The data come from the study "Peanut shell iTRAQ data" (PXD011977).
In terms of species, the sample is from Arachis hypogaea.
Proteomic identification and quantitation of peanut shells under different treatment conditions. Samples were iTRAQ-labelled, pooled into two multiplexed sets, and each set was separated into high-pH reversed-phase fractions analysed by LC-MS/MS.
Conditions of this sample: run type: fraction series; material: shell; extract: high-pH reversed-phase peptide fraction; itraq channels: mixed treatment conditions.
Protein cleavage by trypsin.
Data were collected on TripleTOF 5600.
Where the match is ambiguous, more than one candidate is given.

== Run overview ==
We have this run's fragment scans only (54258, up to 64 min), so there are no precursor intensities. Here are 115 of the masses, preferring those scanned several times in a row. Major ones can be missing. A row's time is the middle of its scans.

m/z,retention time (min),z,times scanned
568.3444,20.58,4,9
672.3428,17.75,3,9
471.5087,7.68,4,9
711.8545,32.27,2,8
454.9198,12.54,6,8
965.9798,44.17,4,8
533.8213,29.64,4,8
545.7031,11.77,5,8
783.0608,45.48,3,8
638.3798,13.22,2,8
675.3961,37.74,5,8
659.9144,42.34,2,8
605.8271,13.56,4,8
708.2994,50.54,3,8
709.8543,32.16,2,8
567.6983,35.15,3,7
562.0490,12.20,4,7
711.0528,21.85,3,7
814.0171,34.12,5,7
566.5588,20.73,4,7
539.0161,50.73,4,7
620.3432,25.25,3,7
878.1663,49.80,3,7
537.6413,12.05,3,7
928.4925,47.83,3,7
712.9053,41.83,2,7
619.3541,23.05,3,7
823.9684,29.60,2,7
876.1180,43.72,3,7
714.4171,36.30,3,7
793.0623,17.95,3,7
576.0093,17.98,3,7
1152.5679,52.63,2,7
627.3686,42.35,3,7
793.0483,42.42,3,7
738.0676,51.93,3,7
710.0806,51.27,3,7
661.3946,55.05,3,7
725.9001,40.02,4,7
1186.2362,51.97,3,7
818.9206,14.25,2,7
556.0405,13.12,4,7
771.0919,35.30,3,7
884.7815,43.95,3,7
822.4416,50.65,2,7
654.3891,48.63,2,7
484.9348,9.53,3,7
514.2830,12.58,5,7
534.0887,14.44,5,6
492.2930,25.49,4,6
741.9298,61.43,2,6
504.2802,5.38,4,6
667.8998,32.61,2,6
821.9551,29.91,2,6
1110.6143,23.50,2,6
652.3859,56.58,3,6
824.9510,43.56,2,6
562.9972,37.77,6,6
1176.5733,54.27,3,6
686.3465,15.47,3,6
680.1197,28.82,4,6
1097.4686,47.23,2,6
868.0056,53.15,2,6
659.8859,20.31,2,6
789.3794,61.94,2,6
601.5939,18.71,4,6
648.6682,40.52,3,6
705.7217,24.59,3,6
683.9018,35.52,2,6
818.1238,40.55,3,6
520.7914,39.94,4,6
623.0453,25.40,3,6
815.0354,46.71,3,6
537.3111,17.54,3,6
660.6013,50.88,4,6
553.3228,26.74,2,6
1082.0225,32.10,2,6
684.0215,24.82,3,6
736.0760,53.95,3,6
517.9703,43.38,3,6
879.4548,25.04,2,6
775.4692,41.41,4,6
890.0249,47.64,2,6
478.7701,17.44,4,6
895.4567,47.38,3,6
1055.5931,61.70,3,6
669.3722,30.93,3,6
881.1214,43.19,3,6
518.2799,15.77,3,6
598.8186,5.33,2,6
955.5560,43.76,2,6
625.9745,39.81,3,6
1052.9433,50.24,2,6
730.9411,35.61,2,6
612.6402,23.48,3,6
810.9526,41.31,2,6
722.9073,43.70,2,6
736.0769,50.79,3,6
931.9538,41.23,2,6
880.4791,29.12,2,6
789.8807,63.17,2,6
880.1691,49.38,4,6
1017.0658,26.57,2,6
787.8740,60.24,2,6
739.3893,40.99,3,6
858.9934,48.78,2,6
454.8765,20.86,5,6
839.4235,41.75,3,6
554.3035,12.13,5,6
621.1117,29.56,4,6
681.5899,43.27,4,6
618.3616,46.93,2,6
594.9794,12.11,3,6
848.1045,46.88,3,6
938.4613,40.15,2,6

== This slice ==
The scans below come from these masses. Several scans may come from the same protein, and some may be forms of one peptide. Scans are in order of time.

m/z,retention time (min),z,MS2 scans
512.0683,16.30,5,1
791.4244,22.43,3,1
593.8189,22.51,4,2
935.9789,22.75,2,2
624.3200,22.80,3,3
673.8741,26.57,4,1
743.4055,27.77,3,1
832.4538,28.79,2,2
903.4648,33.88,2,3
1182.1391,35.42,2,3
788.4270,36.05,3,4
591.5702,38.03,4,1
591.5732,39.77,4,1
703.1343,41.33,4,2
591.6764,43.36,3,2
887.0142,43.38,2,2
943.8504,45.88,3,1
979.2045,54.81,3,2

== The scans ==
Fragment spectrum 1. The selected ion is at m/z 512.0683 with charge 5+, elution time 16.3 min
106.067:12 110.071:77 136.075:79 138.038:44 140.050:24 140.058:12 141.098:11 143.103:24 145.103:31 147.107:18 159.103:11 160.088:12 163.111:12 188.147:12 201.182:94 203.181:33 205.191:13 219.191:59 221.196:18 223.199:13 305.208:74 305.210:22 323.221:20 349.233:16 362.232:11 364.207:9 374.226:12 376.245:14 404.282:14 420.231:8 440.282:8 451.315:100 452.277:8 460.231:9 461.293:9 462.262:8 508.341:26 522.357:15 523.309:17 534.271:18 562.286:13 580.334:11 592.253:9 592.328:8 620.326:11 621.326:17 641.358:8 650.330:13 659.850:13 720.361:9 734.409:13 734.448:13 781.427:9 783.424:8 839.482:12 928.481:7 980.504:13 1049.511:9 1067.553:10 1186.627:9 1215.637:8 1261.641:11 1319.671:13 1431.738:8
Labelled peaks: no ion series assigned
Ranking: no reliable match

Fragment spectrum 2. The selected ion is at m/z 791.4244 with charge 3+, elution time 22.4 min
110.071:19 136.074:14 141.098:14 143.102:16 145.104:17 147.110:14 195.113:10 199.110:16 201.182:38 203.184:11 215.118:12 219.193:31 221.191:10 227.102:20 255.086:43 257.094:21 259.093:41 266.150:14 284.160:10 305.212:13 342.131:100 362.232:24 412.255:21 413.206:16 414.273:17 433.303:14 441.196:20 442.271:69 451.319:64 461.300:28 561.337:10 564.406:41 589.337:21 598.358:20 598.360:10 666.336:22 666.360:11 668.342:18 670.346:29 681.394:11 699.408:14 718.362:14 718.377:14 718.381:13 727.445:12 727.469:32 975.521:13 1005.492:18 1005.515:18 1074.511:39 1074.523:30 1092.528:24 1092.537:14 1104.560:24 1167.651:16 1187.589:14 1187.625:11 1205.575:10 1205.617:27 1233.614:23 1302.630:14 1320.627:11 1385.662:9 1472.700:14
Labelled peaks: 451.319 -> y1; 564.406 -> y2; 727.469 -> y3; 1167.651 -> y7; 442.271 -> b1; 589.337 -> b2; 718.381 -> b3; 1005.492 -> b6; 1092.528 -> b7; 1205.617 -> b8; 1074.511 -> b7-H2O; 1187.589 -> b8-H2O; 414.273 -> a1; 561.337 -> a2; 342.131 -> internal PED; 441.196 -> internal PEDV; 110.071 -> imm H; 136.074 -> imm Y; 305.212 -> intact tag
Ranking:
1. [+304.2054]-HFETGESLPEDVYLK[+304.2054] (0.99)

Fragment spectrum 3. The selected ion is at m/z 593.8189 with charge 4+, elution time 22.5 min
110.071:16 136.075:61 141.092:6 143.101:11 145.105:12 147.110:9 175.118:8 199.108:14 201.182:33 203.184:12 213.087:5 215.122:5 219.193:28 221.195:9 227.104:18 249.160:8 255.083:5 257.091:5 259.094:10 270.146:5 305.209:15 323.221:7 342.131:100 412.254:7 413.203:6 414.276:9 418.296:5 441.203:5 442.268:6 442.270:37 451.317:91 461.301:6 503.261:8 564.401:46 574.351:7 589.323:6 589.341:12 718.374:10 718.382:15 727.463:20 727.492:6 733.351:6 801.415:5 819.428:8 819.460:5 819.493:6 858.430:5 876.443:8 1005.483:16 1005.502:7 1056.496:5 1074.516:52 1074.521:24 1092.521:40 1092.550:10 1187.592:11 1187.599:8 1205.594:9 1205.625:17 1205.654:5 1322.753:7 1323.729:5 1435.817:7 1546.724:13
Same neutral mass as scan 2, at another charge and at about the same time. Recurring here: that scan's b2, b3, b6, b7, b8, y1, y2 and y3.
Labelled peaks: 451.317 -> y1; 564.401 -> y2; 727.463 -> y3; 442.270 -> b1; 589.341 -> b2; 718.382 -> b3; 819.428 -> b4; 876.443 -> b5; 1005.502 -> b6; 1092.521 -> b7; 1205.625 -> b8; 1546.724 -> b11; 801.415 -> b4-H2O; 858.430 -> b5-H2O; 1074.516 -> b7-H2O; 1187.599 -> b8-H2O; 414.276 -> a1; 589.323 -> precursor-H2O^4; 199.108 -> internal PE-CO; 227.104 -> internal PE; 342.131 -> internal PED; 110.071 -> imm H; 136.075 -> imm Y; 305.209 -> intact tag
Ranking:
1. [+304.2054]-HFETGESLPEDVYLK[+304.2054] (0.99)

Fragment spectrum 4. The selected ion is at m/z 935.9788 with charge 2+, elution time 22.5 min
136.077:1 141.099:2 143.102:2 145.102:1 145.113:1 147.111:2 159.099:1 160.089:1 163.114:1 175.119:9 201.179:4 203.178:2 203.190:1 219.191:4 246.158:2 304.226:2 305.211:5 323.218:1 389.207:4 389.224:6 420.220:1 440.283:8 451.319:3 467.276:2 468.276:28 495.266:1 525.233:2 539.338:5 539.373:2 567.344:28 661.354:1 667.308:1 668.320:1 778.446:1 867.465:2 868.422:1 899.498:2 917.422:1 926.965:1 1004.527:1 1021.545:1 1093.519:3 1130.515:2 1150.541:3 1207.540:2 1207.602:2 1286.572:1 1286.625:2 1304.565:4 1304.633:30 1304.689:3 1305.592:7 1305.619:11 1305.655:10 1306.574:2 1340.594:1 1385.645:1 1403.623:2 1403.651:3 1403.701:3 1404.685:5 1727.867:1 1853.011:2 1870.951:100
Labelled peaks: 175.119 -> y1; 389.207 -> y3; 667.308 -> y5; 1093.519 -> y9; 1150.541 -> y10; 1207.540 -> y11; 1304.633 -> y12; 1403.701 -> y13; 468.276 -> b1; 567.344 -> b2; 778.446 -> b5; 1004.527 -> b7; 1286.625 -> y12-H2O; 1385.645 -> y13-H2O; 440.283 -> a1; 926.965 -> precursor-H2O^2; 1870.951 -> precursor; 525.233 -> internal PGGPES; 136.077 -> imm Y; 305.211 -> intact tag
Ranking:
1. [+304.2054]-YVPGGPESIYDVDR (0.99)

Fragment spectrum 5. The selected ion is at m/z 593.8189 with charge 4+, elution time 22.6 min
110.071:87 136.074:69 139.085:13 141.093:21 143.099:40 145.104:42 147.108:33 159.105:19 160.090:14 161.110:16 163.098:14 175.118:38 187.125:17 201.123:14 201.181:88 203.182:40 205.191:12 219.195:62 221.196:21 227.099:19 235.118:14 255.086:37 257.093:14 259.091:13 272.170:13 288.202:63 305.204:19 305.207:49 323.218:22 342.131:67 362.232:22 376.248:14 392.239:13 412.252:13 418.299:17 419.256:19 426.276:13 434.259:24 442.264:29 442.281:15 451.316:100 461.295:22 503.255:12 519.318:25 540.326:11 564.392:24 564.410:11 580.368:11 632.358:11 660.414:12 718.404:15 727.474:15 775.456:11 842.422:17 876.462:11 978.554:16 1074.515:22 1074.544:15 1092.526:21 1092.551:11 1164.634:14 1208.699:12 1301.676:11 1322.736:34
Same precursor as scan 3 and at about the same time. Shared peaks include that scan's b1, b5, b7, y1, y2 and y3.
Labelled peaks: 451.316 -> y1; 564.410 -> y2; 727.474 -> y3; 442.264 -> b1; 876.462 -> b5; 503.255 -> b6^2; 1092.526 -> b7; 632.358 -> y8-NH3^2; 1074.515 -> b7-H2O; 342.131 -> internal PED; 110.071 -> imm H; 136.074 -> imm Y
Ranking:
1. [+304.2054]-HFETGESLPEDVYLK[+304.2054] (0.99)

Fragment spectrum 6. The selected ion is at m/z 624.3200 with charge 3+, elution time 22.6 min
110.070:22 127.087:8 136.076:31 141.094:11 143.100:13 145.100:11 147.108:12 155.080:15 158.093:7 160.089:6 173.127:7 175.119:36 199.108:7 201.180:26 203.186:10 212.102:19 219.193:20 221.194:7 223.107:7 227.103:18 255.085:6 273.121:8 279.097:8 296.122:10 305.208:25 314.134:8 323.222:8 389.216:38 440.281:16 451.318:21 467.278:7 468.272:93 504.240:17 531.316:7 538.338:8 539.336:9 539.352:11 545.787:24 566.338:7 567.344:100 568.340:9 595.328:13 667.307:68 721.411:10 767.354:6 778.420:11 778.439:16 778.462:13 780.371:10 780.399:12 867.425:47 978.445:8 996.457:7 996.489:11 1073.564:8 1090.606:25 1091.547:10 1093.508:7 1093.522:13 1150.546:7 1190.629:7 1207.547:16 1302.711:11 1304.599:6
The same neutral mass as scan 4, at another charge and at about the same time. The peaks in common include scan 4's b2, b5, y1, y3, y5, y9, y10 and y11.
Labelled peaks: 175.119 -> y1; 389.216 -> y3; 504.240 -> y4; 667.307 -> y5; 780.399 -> y6; 867.425 -> y7; 996.457 -> y8; 1093.522 -> y9; 1150.546 -> y10; 1207.547 -> y11; 1304.599 -> y12; 468.272 -> b1; 567.344 -> b2; 721.411 -> b4; 778.439 -> b5; 1091.547 -> b8; 158.093 -> y1-NH3; 273.121 -> y2-NH3; 978.445 -> y8-H2O; 1073.564 -> b8-H2O; 440.281 -> a1; 539.352 -> a2; 127.087 -> internal PG-CO; 155.080 -> internal PG; 199.108 -> internal PE-CO; 212.102 -> internal PGG; 227.103 -> internal PE; 279.097 -> internal YD; 296.122 -> internal PES-H2O; 314.134 -> internal PES; 136.076 -> imm Y
Ranking:
1. [+304.2054]-YVPGGPESIYDVDR (0.99)

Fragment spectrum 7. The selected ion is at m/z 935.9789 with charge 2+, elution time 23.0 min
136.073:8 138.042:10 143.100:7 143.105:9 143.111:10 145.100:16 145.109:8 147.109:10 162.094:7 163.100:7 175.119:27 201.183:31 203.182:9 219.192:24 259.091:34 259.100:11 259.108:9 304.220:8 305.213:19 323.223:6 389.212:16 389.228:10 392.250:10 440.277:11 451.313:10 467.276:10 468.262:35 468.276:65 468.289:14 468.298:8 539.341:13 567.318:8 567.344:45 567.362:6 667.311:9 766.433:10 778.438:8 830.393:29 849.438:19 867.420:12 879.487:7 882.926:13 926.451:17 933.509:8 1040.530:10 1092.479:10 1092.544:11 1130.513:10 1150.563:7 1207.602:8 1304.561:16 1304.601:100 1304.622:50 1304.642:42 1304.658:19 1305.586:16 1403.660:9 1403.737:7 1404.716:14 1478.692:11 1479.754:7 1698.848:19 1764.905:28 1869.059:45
Same precursor as scan 4 and at about the same time. Shared peaks include that scan's b1, b2, b5, y1, y3, y5 and y12.
Labelled peaks: 175.119 -> y1; 389.212 -> y3; 667.311 -> y5; 867.420 -> y7; 1304.622 -> y12; 1403.660 -> y13; 468.276 -> b1; 567.344 -> b2; 778.438 -> b5; 440.277 -> a1; 539.341 -> a2; 136.073 -> imm Y; 305.213 -> intact tag
Ranking:
1. [+304.2054]-YVPGGPESIYDVDR (0.99)

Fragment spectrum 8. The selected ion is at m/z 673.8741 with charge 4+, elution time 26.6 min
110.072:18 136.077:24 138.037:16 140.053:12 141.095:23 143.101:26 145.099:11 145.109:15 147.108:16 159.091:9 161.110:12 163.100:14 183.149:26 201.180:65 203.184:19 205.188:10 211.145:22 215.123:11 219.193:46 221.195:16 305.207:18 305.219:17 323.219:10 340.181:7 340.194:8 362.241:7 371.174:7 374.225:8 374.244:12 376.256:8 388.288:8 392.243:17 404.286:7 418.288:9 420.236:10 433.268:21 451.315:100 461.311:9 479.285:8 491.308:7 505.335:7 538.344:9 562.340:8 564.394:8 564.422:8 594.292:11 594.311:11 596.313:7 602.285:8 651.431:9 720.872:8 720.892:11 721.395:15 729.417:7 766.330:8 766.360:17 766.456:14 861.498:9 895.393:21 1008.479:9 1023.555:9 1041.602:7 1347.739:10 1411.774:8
Labelled peaks: 451.315 -> y1; 564.394 -> y2; 651.431 -> y3; 766.456 -> y4; 562.340 -> y9^3; 392.243 -> b1; 479.285 -> b2; 594.311 -> b3; 766.360 -> b5; 895.393 -> b6; 1008.479 -> b7; 720.892 -> b8^2; 1041.602 -> y13-NH3^2; 602.285 -> internal PLEFD; 721.395 -> b8^2 M+1
Ranking:
1. [+304.2054]-SSN[+0.9840]GDELK[+304.2054]PLEFDSLK[+304.2054] (0.50)
2. [+304.2054]-SSN[+0.9840]GDELK[+304.2054]PIEFDSLK[+304.2054] (0.50)
Leucine and isoleucine cannot be told apart here.

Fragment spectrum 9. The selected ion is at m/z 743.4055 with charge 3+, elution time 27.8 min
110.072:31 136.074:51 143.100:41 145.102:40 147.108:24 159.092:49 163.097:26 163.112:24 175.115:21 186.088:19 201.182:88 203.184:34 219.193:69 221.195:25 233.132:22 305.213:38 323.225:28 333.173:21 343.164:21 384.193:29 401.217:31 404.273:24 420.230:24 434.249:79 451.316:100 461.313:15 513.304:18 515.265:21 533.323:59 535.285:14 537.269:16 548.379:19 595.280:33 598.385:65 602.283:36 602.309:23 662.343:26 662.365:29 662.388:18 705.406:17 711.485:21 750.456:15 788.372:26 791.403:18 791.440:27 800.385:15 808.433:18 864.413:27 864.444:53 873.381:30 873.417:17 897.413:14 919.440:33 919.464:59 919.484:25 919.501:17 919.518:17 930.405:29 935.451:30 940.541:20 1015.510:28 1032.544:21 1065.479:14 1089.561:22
Labelled peaks: 451.316 -> y1; 598.385 -> y2; 940.541 -> y5; 434.249 -> b1; 533.323 -> b2; 662.365 -> b3; 791.403 -> b4; 919.464 -> b5; 1032.544 -> b6; 1089.561 -> b7; 1015.510 -> b6-NH3; 305.213 -> intact tag
Ranking:
1. [+304.2054]-EVEEQIGQANDIFK[+304.2054] (0.99)

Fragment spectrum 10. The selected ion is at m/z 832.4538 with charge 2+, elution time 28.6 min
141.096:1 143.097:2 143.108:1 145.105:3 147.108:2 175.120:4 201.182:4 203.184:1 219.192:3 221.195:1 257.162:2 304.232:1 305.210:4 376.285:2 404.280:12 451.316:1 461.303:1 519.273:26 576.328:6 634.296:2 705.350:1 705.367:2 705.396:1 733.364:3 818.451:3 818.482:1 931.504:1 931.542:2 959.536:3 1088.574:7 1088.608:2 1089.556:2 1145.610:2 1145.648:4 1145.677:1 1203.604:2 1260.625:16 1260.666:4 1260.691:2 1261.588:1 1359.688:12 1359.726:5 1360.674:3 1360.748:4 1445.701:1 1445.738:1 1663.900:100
Labelled peaks: 175.120 -> y1; 519.273 -> y5; 634.296 -> y6; 733.364 -> y7; 959.536 -> y9; 1088.574 -> y10; 1203.604 -> y11; 1260.625 -> y12; 404.280 -> b1; 461.303 -> b2; 576.328 -> b3; 705.367 -> b4; 818.451 -> b5; 931.542 -> b6; 1145.648 -> b8; 257.162 -> y2-NH3; 376.285 -> a1; 1663.900 -> precursor; 305.210 -> intact tag
Ranking:
1. [+304.2054]-VGDELLVDGGMVR (0.99)

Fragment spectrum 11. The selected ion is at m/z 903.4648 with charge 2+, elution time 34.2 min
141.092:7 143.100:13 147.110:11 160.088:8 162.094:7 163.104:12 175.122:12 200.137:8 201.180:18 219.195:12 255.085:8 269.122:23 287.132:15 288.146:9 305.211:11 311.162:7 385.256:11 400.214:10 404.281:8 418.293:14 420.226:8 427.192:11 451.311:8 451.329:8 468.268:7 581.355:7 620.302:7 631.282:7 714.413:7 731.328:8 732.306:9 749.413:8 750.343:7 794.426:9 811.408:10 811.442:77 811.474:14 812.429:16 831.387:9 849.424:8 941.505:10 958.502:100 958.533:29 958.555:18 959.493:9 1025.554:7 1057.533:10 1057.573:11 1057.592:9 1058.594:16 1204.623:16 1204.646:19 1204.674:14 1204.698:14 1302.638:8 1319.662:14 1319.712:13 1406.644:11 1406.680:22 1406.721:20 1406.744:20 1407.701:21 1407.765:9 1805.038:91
Labelled peaks: 175.122 -> y1; 385.256 -> y3; 811.442 -> y7; 958.502 -> y8; 1057.573 -> y9; 1204.646 -> y10; 1319.662 -> y11; 1406.721 -> y12; 287.132 -> b3; 400.214 -> b4; 794.426 -> y7-NH3; 1302.638 -> y11-NH3; 269.122 -> b3-H2O; 731.328 -> b7-H2O; 732.306 -> b7-NH3; 831.387 -> b8-NH3; 427.192 -> internal PSNQ
Ranking:
1. ATNISDFVFPSNQPLR (0.99)

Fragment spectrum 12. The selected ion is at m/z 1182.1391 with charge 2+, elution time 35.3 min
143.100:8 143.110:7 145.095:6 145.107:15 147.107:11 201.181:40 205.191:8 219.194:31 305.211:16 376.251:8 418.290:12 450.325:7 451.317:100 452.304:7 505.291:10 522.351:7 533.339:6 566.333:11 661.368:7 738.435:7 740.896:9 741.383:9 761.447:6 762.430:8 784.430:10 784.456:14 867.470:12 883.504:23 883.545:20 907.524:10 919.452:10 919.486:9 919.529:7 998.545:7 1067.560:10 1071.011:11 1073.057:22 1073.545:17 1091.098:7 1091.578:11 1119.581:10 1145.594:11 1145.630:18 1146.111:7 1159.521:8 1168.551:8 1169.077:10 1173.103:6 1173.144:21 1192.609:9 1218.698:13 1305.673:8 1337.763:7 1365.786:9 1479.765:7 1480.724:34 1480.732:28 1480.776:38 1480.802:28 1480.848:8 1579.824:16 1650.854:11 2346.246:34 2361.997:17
Labelled peaks: 451.317 -> y1; 784.456 -> y4; 883.504 -> y5; 998.545 -> y6; 1145.630 -> y7; 376.251 -> b1; 505.291 -> b2; 919.486 -> b5; 1119.581 -> b7; 1480.776 -> b10; 740.896 -> b10^2; 1579.824 -> b11; 1650.854 -> b12; 1173.144 -> precursor-H2O^2; 305.211 -> intact tag
Ranking:
1. [+304.2054]-AEREESLVFDVAFDK[+304.2054] (0.99)

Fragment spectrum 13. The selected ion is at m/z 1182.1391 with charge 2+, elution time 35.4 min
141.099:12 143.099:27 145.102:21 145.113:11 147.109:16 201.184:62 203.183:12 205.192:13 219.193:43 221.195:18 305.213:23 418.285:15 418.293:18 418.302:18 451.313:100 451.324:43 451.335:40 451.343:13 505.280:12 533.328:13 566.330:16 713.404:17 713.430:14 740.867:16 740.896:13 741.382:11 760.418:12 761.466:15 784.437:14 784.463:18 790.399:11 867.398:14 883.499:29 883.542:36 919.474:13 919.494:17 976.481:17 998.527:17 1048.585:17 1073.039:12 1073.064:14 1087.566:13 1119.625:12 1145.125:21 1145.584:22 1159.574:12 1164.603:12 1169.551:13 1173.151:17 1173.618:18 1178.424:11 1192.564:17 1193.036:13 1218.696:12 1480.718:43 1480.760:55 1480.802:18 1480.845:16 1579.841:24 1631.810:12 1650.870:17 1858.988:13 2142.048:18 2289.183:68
The same precursor as scan 12 and at about the same time. Recurring here: scan 12's b5, b10, b10^2, b11, b12, y1, y4 and y6.
Labelled peaks: 451.313 -> y1; 713.404 -> y3; 784.463 -> y4; 998.527 -> y6; 1858.988 -> y13; 919.474 -> b5; 1480.760 -> b10; 740.896 -> b10^2; 1579.841 -> b11; 1650.870 -> b12; 1173.151 -> precursor-H2O^2; 1173.618 -> precursor-NH3^2; 305.213 -> intact tag
Ranking:
1. [+304.2054]-AEREESLVFDVAFDK[+304.2054] (0.99)

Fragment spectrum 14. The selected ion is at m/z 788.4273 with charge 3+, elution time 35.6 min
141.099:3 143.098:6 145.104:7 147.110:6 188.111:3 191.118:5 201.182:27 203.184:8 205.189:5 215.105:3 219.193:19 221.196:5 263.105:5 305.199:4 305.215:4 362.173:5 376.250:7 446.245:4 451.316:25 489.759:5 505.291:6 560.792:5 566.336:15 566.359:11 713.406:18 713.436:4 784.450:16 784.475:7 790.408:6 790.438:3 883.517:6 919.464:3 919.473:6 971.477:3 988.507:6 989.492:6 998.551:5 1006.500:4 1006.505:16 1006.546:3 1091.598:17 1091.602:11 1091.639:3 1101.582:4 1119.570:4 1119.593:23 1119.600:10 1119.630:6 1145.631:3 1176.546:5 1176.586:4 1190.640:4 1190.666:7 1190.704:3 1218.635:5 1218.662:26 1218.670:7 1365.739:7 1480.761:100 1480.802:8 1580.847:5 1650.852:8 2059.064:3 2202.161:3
The same neutral mass as scan 12, at another charge and at about the same time. Shared peaks include scan 12's b7, b10, b12, y1, y4, y5, y6 and y7.
Labelled peaks: 451.316 -> y1; 566.336 -> y2; 713.406 -> y3; 784.450 -> y4; 883.517 -> y5; 998.551 -> y6; 1145.631 -> y7; 376.250 -> b1; 505.291 -> b2; 790.438 -> b4; 919.473 -> b5; 1006.505 -> b6; 1119.593 -> b7; 1218.662 -> b8; 1365.739 -> b9; 1480.761 -> b10; 790.408 -> b11^2; 1650.852 -> b12; 988.507 -> b6-H2O; 989.492 -> b6-NH3; 1101.582 -> b7-H2O; 1091.598 -> a7; 1190.666 -> a8; 362.173 -> internal VFD
Ranking:
1. [+304.2054]-AEREESLVFDVAFDK[+304.2054] (0.99)

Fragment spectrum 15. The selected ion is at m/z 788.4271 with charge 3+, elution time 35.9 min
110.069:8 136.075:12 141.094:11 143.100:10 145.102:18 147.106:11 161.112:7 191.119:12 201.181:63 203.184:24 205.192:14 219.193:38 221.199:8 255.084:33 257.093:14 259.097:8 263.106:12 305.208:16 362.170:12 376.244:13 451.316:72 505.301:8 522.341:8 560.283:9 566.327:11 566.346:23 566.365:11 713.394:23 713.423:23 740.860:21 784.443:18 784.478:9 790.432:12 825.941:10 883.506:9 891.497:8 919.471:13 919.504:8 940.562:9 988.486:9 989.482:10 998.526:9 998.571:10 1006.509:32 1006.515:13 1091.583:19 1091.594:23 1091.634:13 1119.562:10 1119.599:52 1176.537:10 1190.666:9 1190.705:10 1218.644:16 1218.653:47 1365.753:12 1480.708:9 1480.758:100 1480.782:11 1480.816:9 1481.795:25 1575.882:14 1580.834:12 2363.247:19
The same precursor as scan 14 and at about the same time. Recurring here: that scan's b8, b9, b10, y1, y2, y3, y4 and y5.
Labelled peaks: 451.316 -> y1; 566.346 -> y2; 713.423 -> y3; 784.443 -> y4; 883.506 -> y5; 998.526 -> y6; 376.244 -> b1; 505.301 -> b2; 790.432 -> b4; 919.471 -> b5; 1006.509 -> b6; 1119.599 -> b7; 1218.653 -> b8; 1365.753 -> b9; 1480.758 -> b10; 825.941 -> b12^2; 988.486 -> b6-H2O; 989.482 -> b6-NH3; 1091.594 -> a7; 1190.666 -> a8; 362.170 -> internal VFD
Ranking:
1. [+304.2054]-AEREESLVFDVAFDK[+304.2054] (0.99)

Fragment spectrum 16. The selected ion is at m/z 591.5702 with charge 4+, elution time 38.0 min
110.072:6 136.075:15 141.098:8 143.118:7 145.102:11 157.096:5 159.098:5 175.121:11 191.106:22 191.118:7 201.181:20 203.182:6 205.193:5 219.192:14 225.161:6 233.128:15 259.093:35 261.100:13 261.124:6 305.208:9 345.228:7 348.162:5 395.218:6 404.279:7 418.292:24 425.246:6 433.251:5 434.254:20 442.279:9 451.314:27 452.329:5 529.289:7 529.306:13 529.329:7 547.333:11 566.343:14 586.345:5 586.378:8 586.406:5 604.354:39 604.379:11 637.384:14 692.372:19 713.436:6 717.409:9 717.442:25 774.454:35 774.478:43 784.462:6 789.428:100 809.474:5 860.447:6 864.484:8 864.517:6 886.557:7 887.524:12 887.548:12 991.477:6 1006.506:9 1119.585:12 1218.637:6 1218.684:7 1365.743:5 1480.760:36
Same neutral mass as scan 15, at another charge, but 2 min later. The peaks in common include that scan's b6, b7, b9, b10, y1, y2 and y4.
Labelled peaks: 451.314 -> y1; 566.343 -> y2; 784.462 -> y4; 1006.506 -> b6; 1119.585 -> b7; 1218.684 -> b8; 1365.743 -> b9; 1480.760 -> b10; 433.251 -> y5-H2O^2
Ranking:
1. [+304.2054]-AEREESLVFDVAFDK[+304.2054] (0.90)
Another precursor seems to contribute: [+304.2054]-ELGIGIVPYSPLGR, charge 3, m/z 592.35; its peaks: 442.279 -> y4; 529.306 -> y5; 692.372 -> y6; 717.442 -> b4; 789.428 -> y7; 887.548 -> b6

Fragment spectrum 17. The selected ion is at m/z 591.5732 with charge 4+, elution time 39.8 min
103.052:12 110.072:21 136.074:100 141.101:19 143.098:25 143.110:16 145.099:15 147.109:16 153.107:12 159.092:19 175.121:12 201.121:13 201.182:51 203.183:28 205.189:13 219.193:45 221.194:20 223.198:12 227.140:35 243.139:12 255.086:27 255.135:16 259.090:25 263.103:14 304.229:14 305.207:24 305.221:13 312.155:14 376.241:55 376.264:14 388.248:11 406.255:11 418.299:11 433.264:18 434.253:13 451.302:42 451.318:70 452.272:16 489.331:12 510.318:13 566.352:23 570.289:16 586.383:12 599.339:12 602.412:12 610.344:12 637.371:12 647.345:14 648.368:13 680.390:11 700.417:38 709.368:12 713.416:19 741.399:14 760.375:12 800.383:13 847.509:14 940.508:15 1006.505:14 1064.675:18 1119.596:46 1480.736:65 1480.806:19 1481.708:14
Same neutral mass as scan 13, at another charge, but 4 min later. Recurring here: scan 13's b10, y1 and y3.
Labelled peaks: 451.318 -> y1; 566.352 -> y2; 713.416 -> y3; 1006.505 -> b6; 1119.596 -> b7; 1480.736 -> b10; 433.264 -> y5-H2O^2
Ranking:
1. [+304.2054]-AEREESLVFDVAFDK[+304.2054] (0.90)

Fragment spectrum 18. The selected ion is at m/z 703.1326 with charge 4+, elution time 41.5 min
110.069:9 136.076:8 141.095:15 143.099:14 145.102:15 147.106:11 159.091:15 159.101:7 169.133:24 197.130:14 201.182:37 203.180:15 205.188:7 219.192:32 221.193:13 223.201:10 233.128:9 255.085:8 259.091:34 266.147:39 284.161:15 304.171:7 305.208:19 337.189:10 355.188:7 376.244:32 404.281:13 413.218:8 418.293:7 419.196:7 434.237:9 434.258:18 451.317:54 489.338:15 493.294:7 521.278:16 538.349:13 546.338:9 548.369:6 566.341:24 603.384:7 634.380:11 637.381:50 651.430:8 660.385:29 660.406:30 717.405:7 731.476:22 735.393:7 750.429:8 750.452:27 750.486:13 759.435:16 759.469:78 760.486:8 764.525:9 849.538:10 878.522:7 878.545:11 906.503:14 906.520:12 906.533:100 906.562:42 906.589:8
Labelled peaks: 451.317 -> y1; 538.349 -> y2; 651.430 -> y3; 764.525 -> y4; 434.258 -> b1; 521.278 -> b2; 634.380 -> b3; 717.405 -> b4-H2O; 493.294 -> a2; 110.069 -> imm H
Ranking:
1. [+304.2054]-ESITNQNDVAFSIANHLLSK[+304.2054] (0.90)
Another precursor seems to contribute: [+304.2054]-ALGGGVFPVSAVLADK[+304.2054], charge 3, m/z 703.75; its peaks: 566.341 -> y2; 637.381 -> y3; 759.469 -> b6; 849.538 -> y5; 906.533 -> b7

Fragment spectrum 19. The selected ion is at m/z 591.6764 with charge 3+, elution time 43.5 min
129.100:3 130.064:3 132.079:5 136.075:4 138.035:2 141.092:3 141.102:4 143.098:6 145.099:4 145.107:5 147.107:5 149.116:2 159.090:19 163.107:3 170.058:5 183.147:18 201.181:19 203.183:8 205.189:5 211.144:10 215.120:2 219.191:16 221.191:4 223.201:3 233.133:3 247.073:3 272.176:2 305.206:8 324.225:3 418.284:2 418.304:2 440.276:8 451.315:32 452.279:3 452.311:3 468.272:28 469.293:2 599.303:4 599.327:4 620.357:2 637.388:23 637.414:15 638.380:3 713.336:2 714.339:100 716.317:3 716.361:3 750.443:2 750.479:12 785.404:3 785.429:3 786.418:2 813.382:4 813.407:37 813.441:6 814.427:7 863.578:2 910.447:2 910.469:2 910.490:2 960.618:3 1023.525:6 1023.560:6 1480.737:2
Labelled peaks: 451.315 -> y1; 637.388 -> y2; 750.479 -> y3; 863.578 -> y4; 960.618 -> y5; 468.272 -> b1; 599.327 -> b2; 714.339 -> b3; 813.407 -> b4; 910.469 -> b5; 1023.560 -> b6; 440.276 -> a1; 183.147 -> internal PI-CO; 211.144 -> internal PI; 247.073 -> internal MD; 324.225 -> internal PIL; 136.075 -> imm Y; 159.090 -> imm W
Ranking:
1. [+304.2054]-YMDVPILWK[+304.2054] (0.99)

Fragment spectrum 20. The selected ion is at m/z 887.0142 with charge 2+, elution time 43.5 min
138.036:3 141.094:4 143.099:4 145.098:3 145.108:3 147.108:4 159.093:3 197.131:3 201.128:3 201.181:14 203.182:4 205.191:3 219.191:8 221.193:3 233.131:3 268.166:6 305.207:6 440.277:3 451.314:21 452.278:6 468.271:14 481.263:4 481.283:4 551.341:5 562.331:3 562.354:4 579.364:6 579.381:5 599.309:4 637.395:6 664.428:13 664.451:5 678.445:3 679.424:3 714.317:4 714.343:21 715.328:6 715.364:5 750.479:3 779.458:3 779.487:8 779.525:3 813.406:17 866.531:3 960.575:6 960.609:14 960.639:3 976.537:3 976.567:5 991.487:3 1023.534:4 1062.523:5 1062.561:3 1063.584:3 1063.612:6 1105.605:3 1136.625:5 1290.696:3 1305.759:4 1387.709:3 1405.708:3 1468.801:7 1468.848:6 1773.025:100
The same neutral mass as scan 19, at another charge and at about the same time. The peaks in common include that scan's b1, b3, b4, y1, y2, y3 and y5.
Labelled peaks: 451.314 -> y1; 637.395 -> y2; 750.479 -> y3; 960.609 -> y5; 1305.759 -> y8; 468.271 -> b1; 599.309 -> b2; 714.343 -> b3; 813.406 -> b4; 1023.534 -> b6; 1136.625 -> b7; 440.277 -> a1; 159.093 -> imm W
Ranking:
1. [+304.2054]-YMDVPILWK[+304.2054] (0.99)

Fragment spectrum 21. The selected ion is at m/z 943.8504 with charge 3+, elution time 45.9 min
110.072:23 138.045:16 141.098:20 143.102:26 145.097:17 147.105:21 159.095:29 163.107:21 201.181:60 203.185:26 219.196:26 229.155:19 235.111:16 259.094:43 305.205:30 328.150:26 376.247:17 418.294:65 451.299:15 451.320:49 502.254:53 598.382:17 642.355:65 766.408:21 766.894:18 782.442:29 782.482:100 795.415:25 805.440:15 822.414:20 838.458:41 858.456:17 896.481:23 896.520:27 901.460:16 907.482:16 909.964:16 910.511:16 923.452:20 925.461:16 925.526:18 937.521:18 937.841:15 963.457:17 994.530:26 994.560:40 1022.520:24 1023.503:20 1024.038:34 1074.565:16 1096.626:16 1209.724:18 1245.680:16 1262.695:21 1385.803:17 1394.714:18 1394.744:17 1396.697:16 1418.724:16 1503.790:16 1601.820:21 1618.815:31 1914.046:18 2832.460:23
Labelled peaks: 451.320 -> y1; 598.382 -> y2; 782.482 -> y4; 896.520 -> y5; 1096.626 -> y7; 1209.724 -> y8; 418.294 -> b1; 838.458 -> b5; 994.560 -> b7; 1394.714 -> b10; 766.408 -> b11^2; 1618.815 -> b12; 909.964 -> b14^2; 937.521 -> precursor-NH3^3; 110.072 -> imm H
Ranking:
1. [+304.2054]-LSFADGVWVDHSLSLNPSFK[+304.2054] isolated at M+2 (0.98)

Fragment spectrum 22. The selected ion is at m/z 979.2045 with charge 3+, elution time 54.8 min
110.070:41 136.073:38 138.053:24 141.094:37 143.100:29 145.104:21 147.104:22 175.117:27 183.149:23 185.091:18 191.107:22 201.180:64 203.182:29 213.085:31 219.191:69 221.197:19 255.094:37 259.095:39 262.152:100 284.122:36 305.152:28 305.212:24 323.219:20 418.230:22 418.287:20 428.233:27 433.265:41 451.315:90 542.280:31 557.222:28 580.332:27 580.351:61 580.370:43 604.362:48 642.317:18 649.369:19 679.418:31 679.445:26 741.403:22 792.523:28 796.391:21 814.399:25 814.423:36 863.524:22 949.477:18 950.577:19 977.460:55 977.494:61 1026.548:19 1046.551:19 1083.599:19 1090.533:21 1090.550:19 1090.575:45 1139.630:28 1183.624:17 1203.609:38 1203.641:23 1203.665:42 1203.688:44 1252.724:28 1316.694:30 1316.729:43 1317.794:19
Labelled peaks: 451.315 -> y1; 580.370 -> y2; 679.418 -> y3; 792.523 -> y4; 950.577 -> y6; 433.265 -> b1; 580.332 -> b2; 814.399 -> b4; 977.460 -> b5; 1090.550 -> b6; 1203.641 -> b7; 1316.729 -> b8; 649.369 -> b3-H2O; 796.391 -> b4-H2O; 1026.548 -> b6-CH4SO; 1139.630 -> b7-CH4SO; 1252.724 -> b8-CH4SO; 284.122 -> internal PDA; 136.073 -> imm Y; 305.212 -> intact tag
Ranking:
1. [+304.2054]-QFSM[+15.9949]YLLLPDATDGLSALVEK[+304.2054] (0.99)

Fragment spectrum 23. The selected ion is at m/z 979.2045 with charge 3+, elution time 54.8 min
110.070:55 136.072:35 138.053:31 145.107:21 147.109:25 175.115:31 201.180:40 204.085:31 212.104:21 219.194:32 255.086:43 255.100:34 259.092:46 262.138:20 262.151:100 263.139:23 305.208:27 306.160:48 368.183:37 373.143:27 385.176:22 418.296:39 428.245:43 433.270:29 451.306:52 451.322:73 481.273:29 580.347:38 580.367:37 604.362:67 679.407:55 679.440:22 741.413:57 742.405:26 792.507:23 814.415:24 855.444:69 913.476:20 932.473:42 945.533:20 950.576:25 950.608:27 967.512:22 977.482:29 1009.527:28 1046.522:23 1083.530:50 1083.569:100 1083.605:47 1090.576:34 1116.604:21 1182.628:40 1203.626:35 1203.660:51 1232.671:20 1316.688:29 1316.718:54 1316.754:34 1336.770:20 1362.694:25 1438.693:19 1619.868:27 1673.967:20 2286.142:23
Same precursor as scan 22 and at about the same time. Recurring here: that scan's b4, b5, b7, b8, y1, y2, y4 and y6.
Labelled peaks: 451.322 -> y1; 580.367 -> y2; 679.440 -> y3; 792.507 -> y4; 950.576 -> y6; 1336.770 -> y10; 1619.868 -> y13; 433.270 -> b1; 580.347 -> b2; 814.415 -> b4; 977.482 -> b5; 1090.576 -> b6; 1203.626 -> b7; 1316.718 -> b8; 913.476 -> b5-CH4SO; 385.176 -> internal PDAT
Ranking:
1. [+304.2054]-QFSM[+15.9949]YLLLPDATDGLSALVEK[+304.2054] (0.99)

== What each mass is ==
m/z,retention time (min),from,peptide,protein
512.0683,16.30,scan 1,unassigned,-
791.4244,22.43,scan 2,[+304.2054]-HFETGESLPEDVYLK[+304.2054],oligopeptidase A (A0A445DQ26)
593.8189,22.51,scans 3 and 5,[+304.2054]-HFETGESLPEDVYLK[+304.2054],oligopeptidase A (A0A445DQ26)
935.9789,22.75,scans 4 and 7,[+304.2054]-YVPGGPESIYDVDR,oligopeptidase A (A0A445DQ26)
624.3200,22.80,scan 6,[+304.2054]-YVPGGPESIYDVDR,oligopeptidase A (A0A445DQ26)
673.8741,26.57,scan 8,[+304.2054]-SSN[+0.9840]GDELK[+304.2054]PLEFDSLK[+304.2054] (I or L uncertain),Uncharacterized protein (A0A445DRD8)
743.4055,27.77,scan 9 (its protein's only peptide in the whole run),[+304.2054]-EVEEQIGQANDIFK[+304.2054],t-SNARE coiled-coil homology domain-containing protein (A0A444YRV3) (rests on one peptide)
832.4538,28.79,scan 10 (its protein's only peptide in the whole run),[+304.2054]-VGDELLVDGGMVR,a variant or close relative of Pyruvate kinase (A0A445BII9) (rests on one peptide)
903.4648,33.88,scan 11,ATNISDFVFPSNQPLR,Tyrosinase copper-binding domain-containing protein (A0A445DRB1)
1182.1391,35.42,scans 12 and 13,[+304.2054]-AEREESLVFDVAFDK[+304.2054],Tyrosinase copper-binding domain-containing protein (A0A445DRB1)
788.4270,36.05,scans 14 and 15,[+304.2054]-AEREESLVFDVAFDK[+304.2054],Tyrosinase copper-binding domain-containing protein (A0A445DRB1)
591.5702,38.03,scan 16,[+304.2054]-AEREESLVFDVAFDK[+304.2054],Tyrosinase copper-binding domain-containing protein (A0A445DRB1)
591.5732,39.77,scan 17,[+304.2054]-AEREESLVFDVAFDK[+304.2054],Tyrosinase copper-binding domain-containing protein (A0A445DRB1)
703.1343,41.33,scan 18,[+304.2054]-ESITNQNDVAFSIANHLLSK[+304.2054],Serpin domain-containing protein (A0A445BS04)
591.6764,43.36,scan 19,[+304.2054]-YMDVPILWK[+304.2054],Tyrosinase copper-binding domain-containing protein (A0A445DRB1)
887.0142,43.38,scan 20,[+304.2054]-YMDVPILWK[+304.2054],Tyrosinase copper-binding domain-containing protein (A0A445DRB1)
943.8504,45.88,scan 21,[+304.2054]-LSFADGVWVDHSLSLNPSFK[+304.2054] isolated at M+2,Serpin domain-containing protein (A0A445BS04)
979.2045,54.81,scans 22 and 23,[+304.2054]-QFSM[+15.9949]YLLLPDATDGLSALVEK[+304.2054],Serpin domain-containing protein (A0A445BS04)

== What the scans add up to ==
- Scans 2, 3, 4, 5, 6 and 7: 2 peptides of oligopeptidase A (Ahy_A03g011221, A0A445DQ26). These scans cover residues 573-587 and 617-630 of its 739 residues.
- Scans 11, 12, 13, 14, 15, 16, 17, 19 and 20: 3 peptides of Tyrosinase copper-binding domain-containing protein (Ahy_A03g011642, A0A445DRB1). These scans cover residues 116-131, 410-418 and 469-483 of its 577 residues.
- Scans 18, 21, 22 and 23: 3 peptides of Serpin domain-containing protein (Ahy_A08g037862, A0A445BS04). These scans cover residues 5-24, 92-111 and 233-253 of its 389 residues.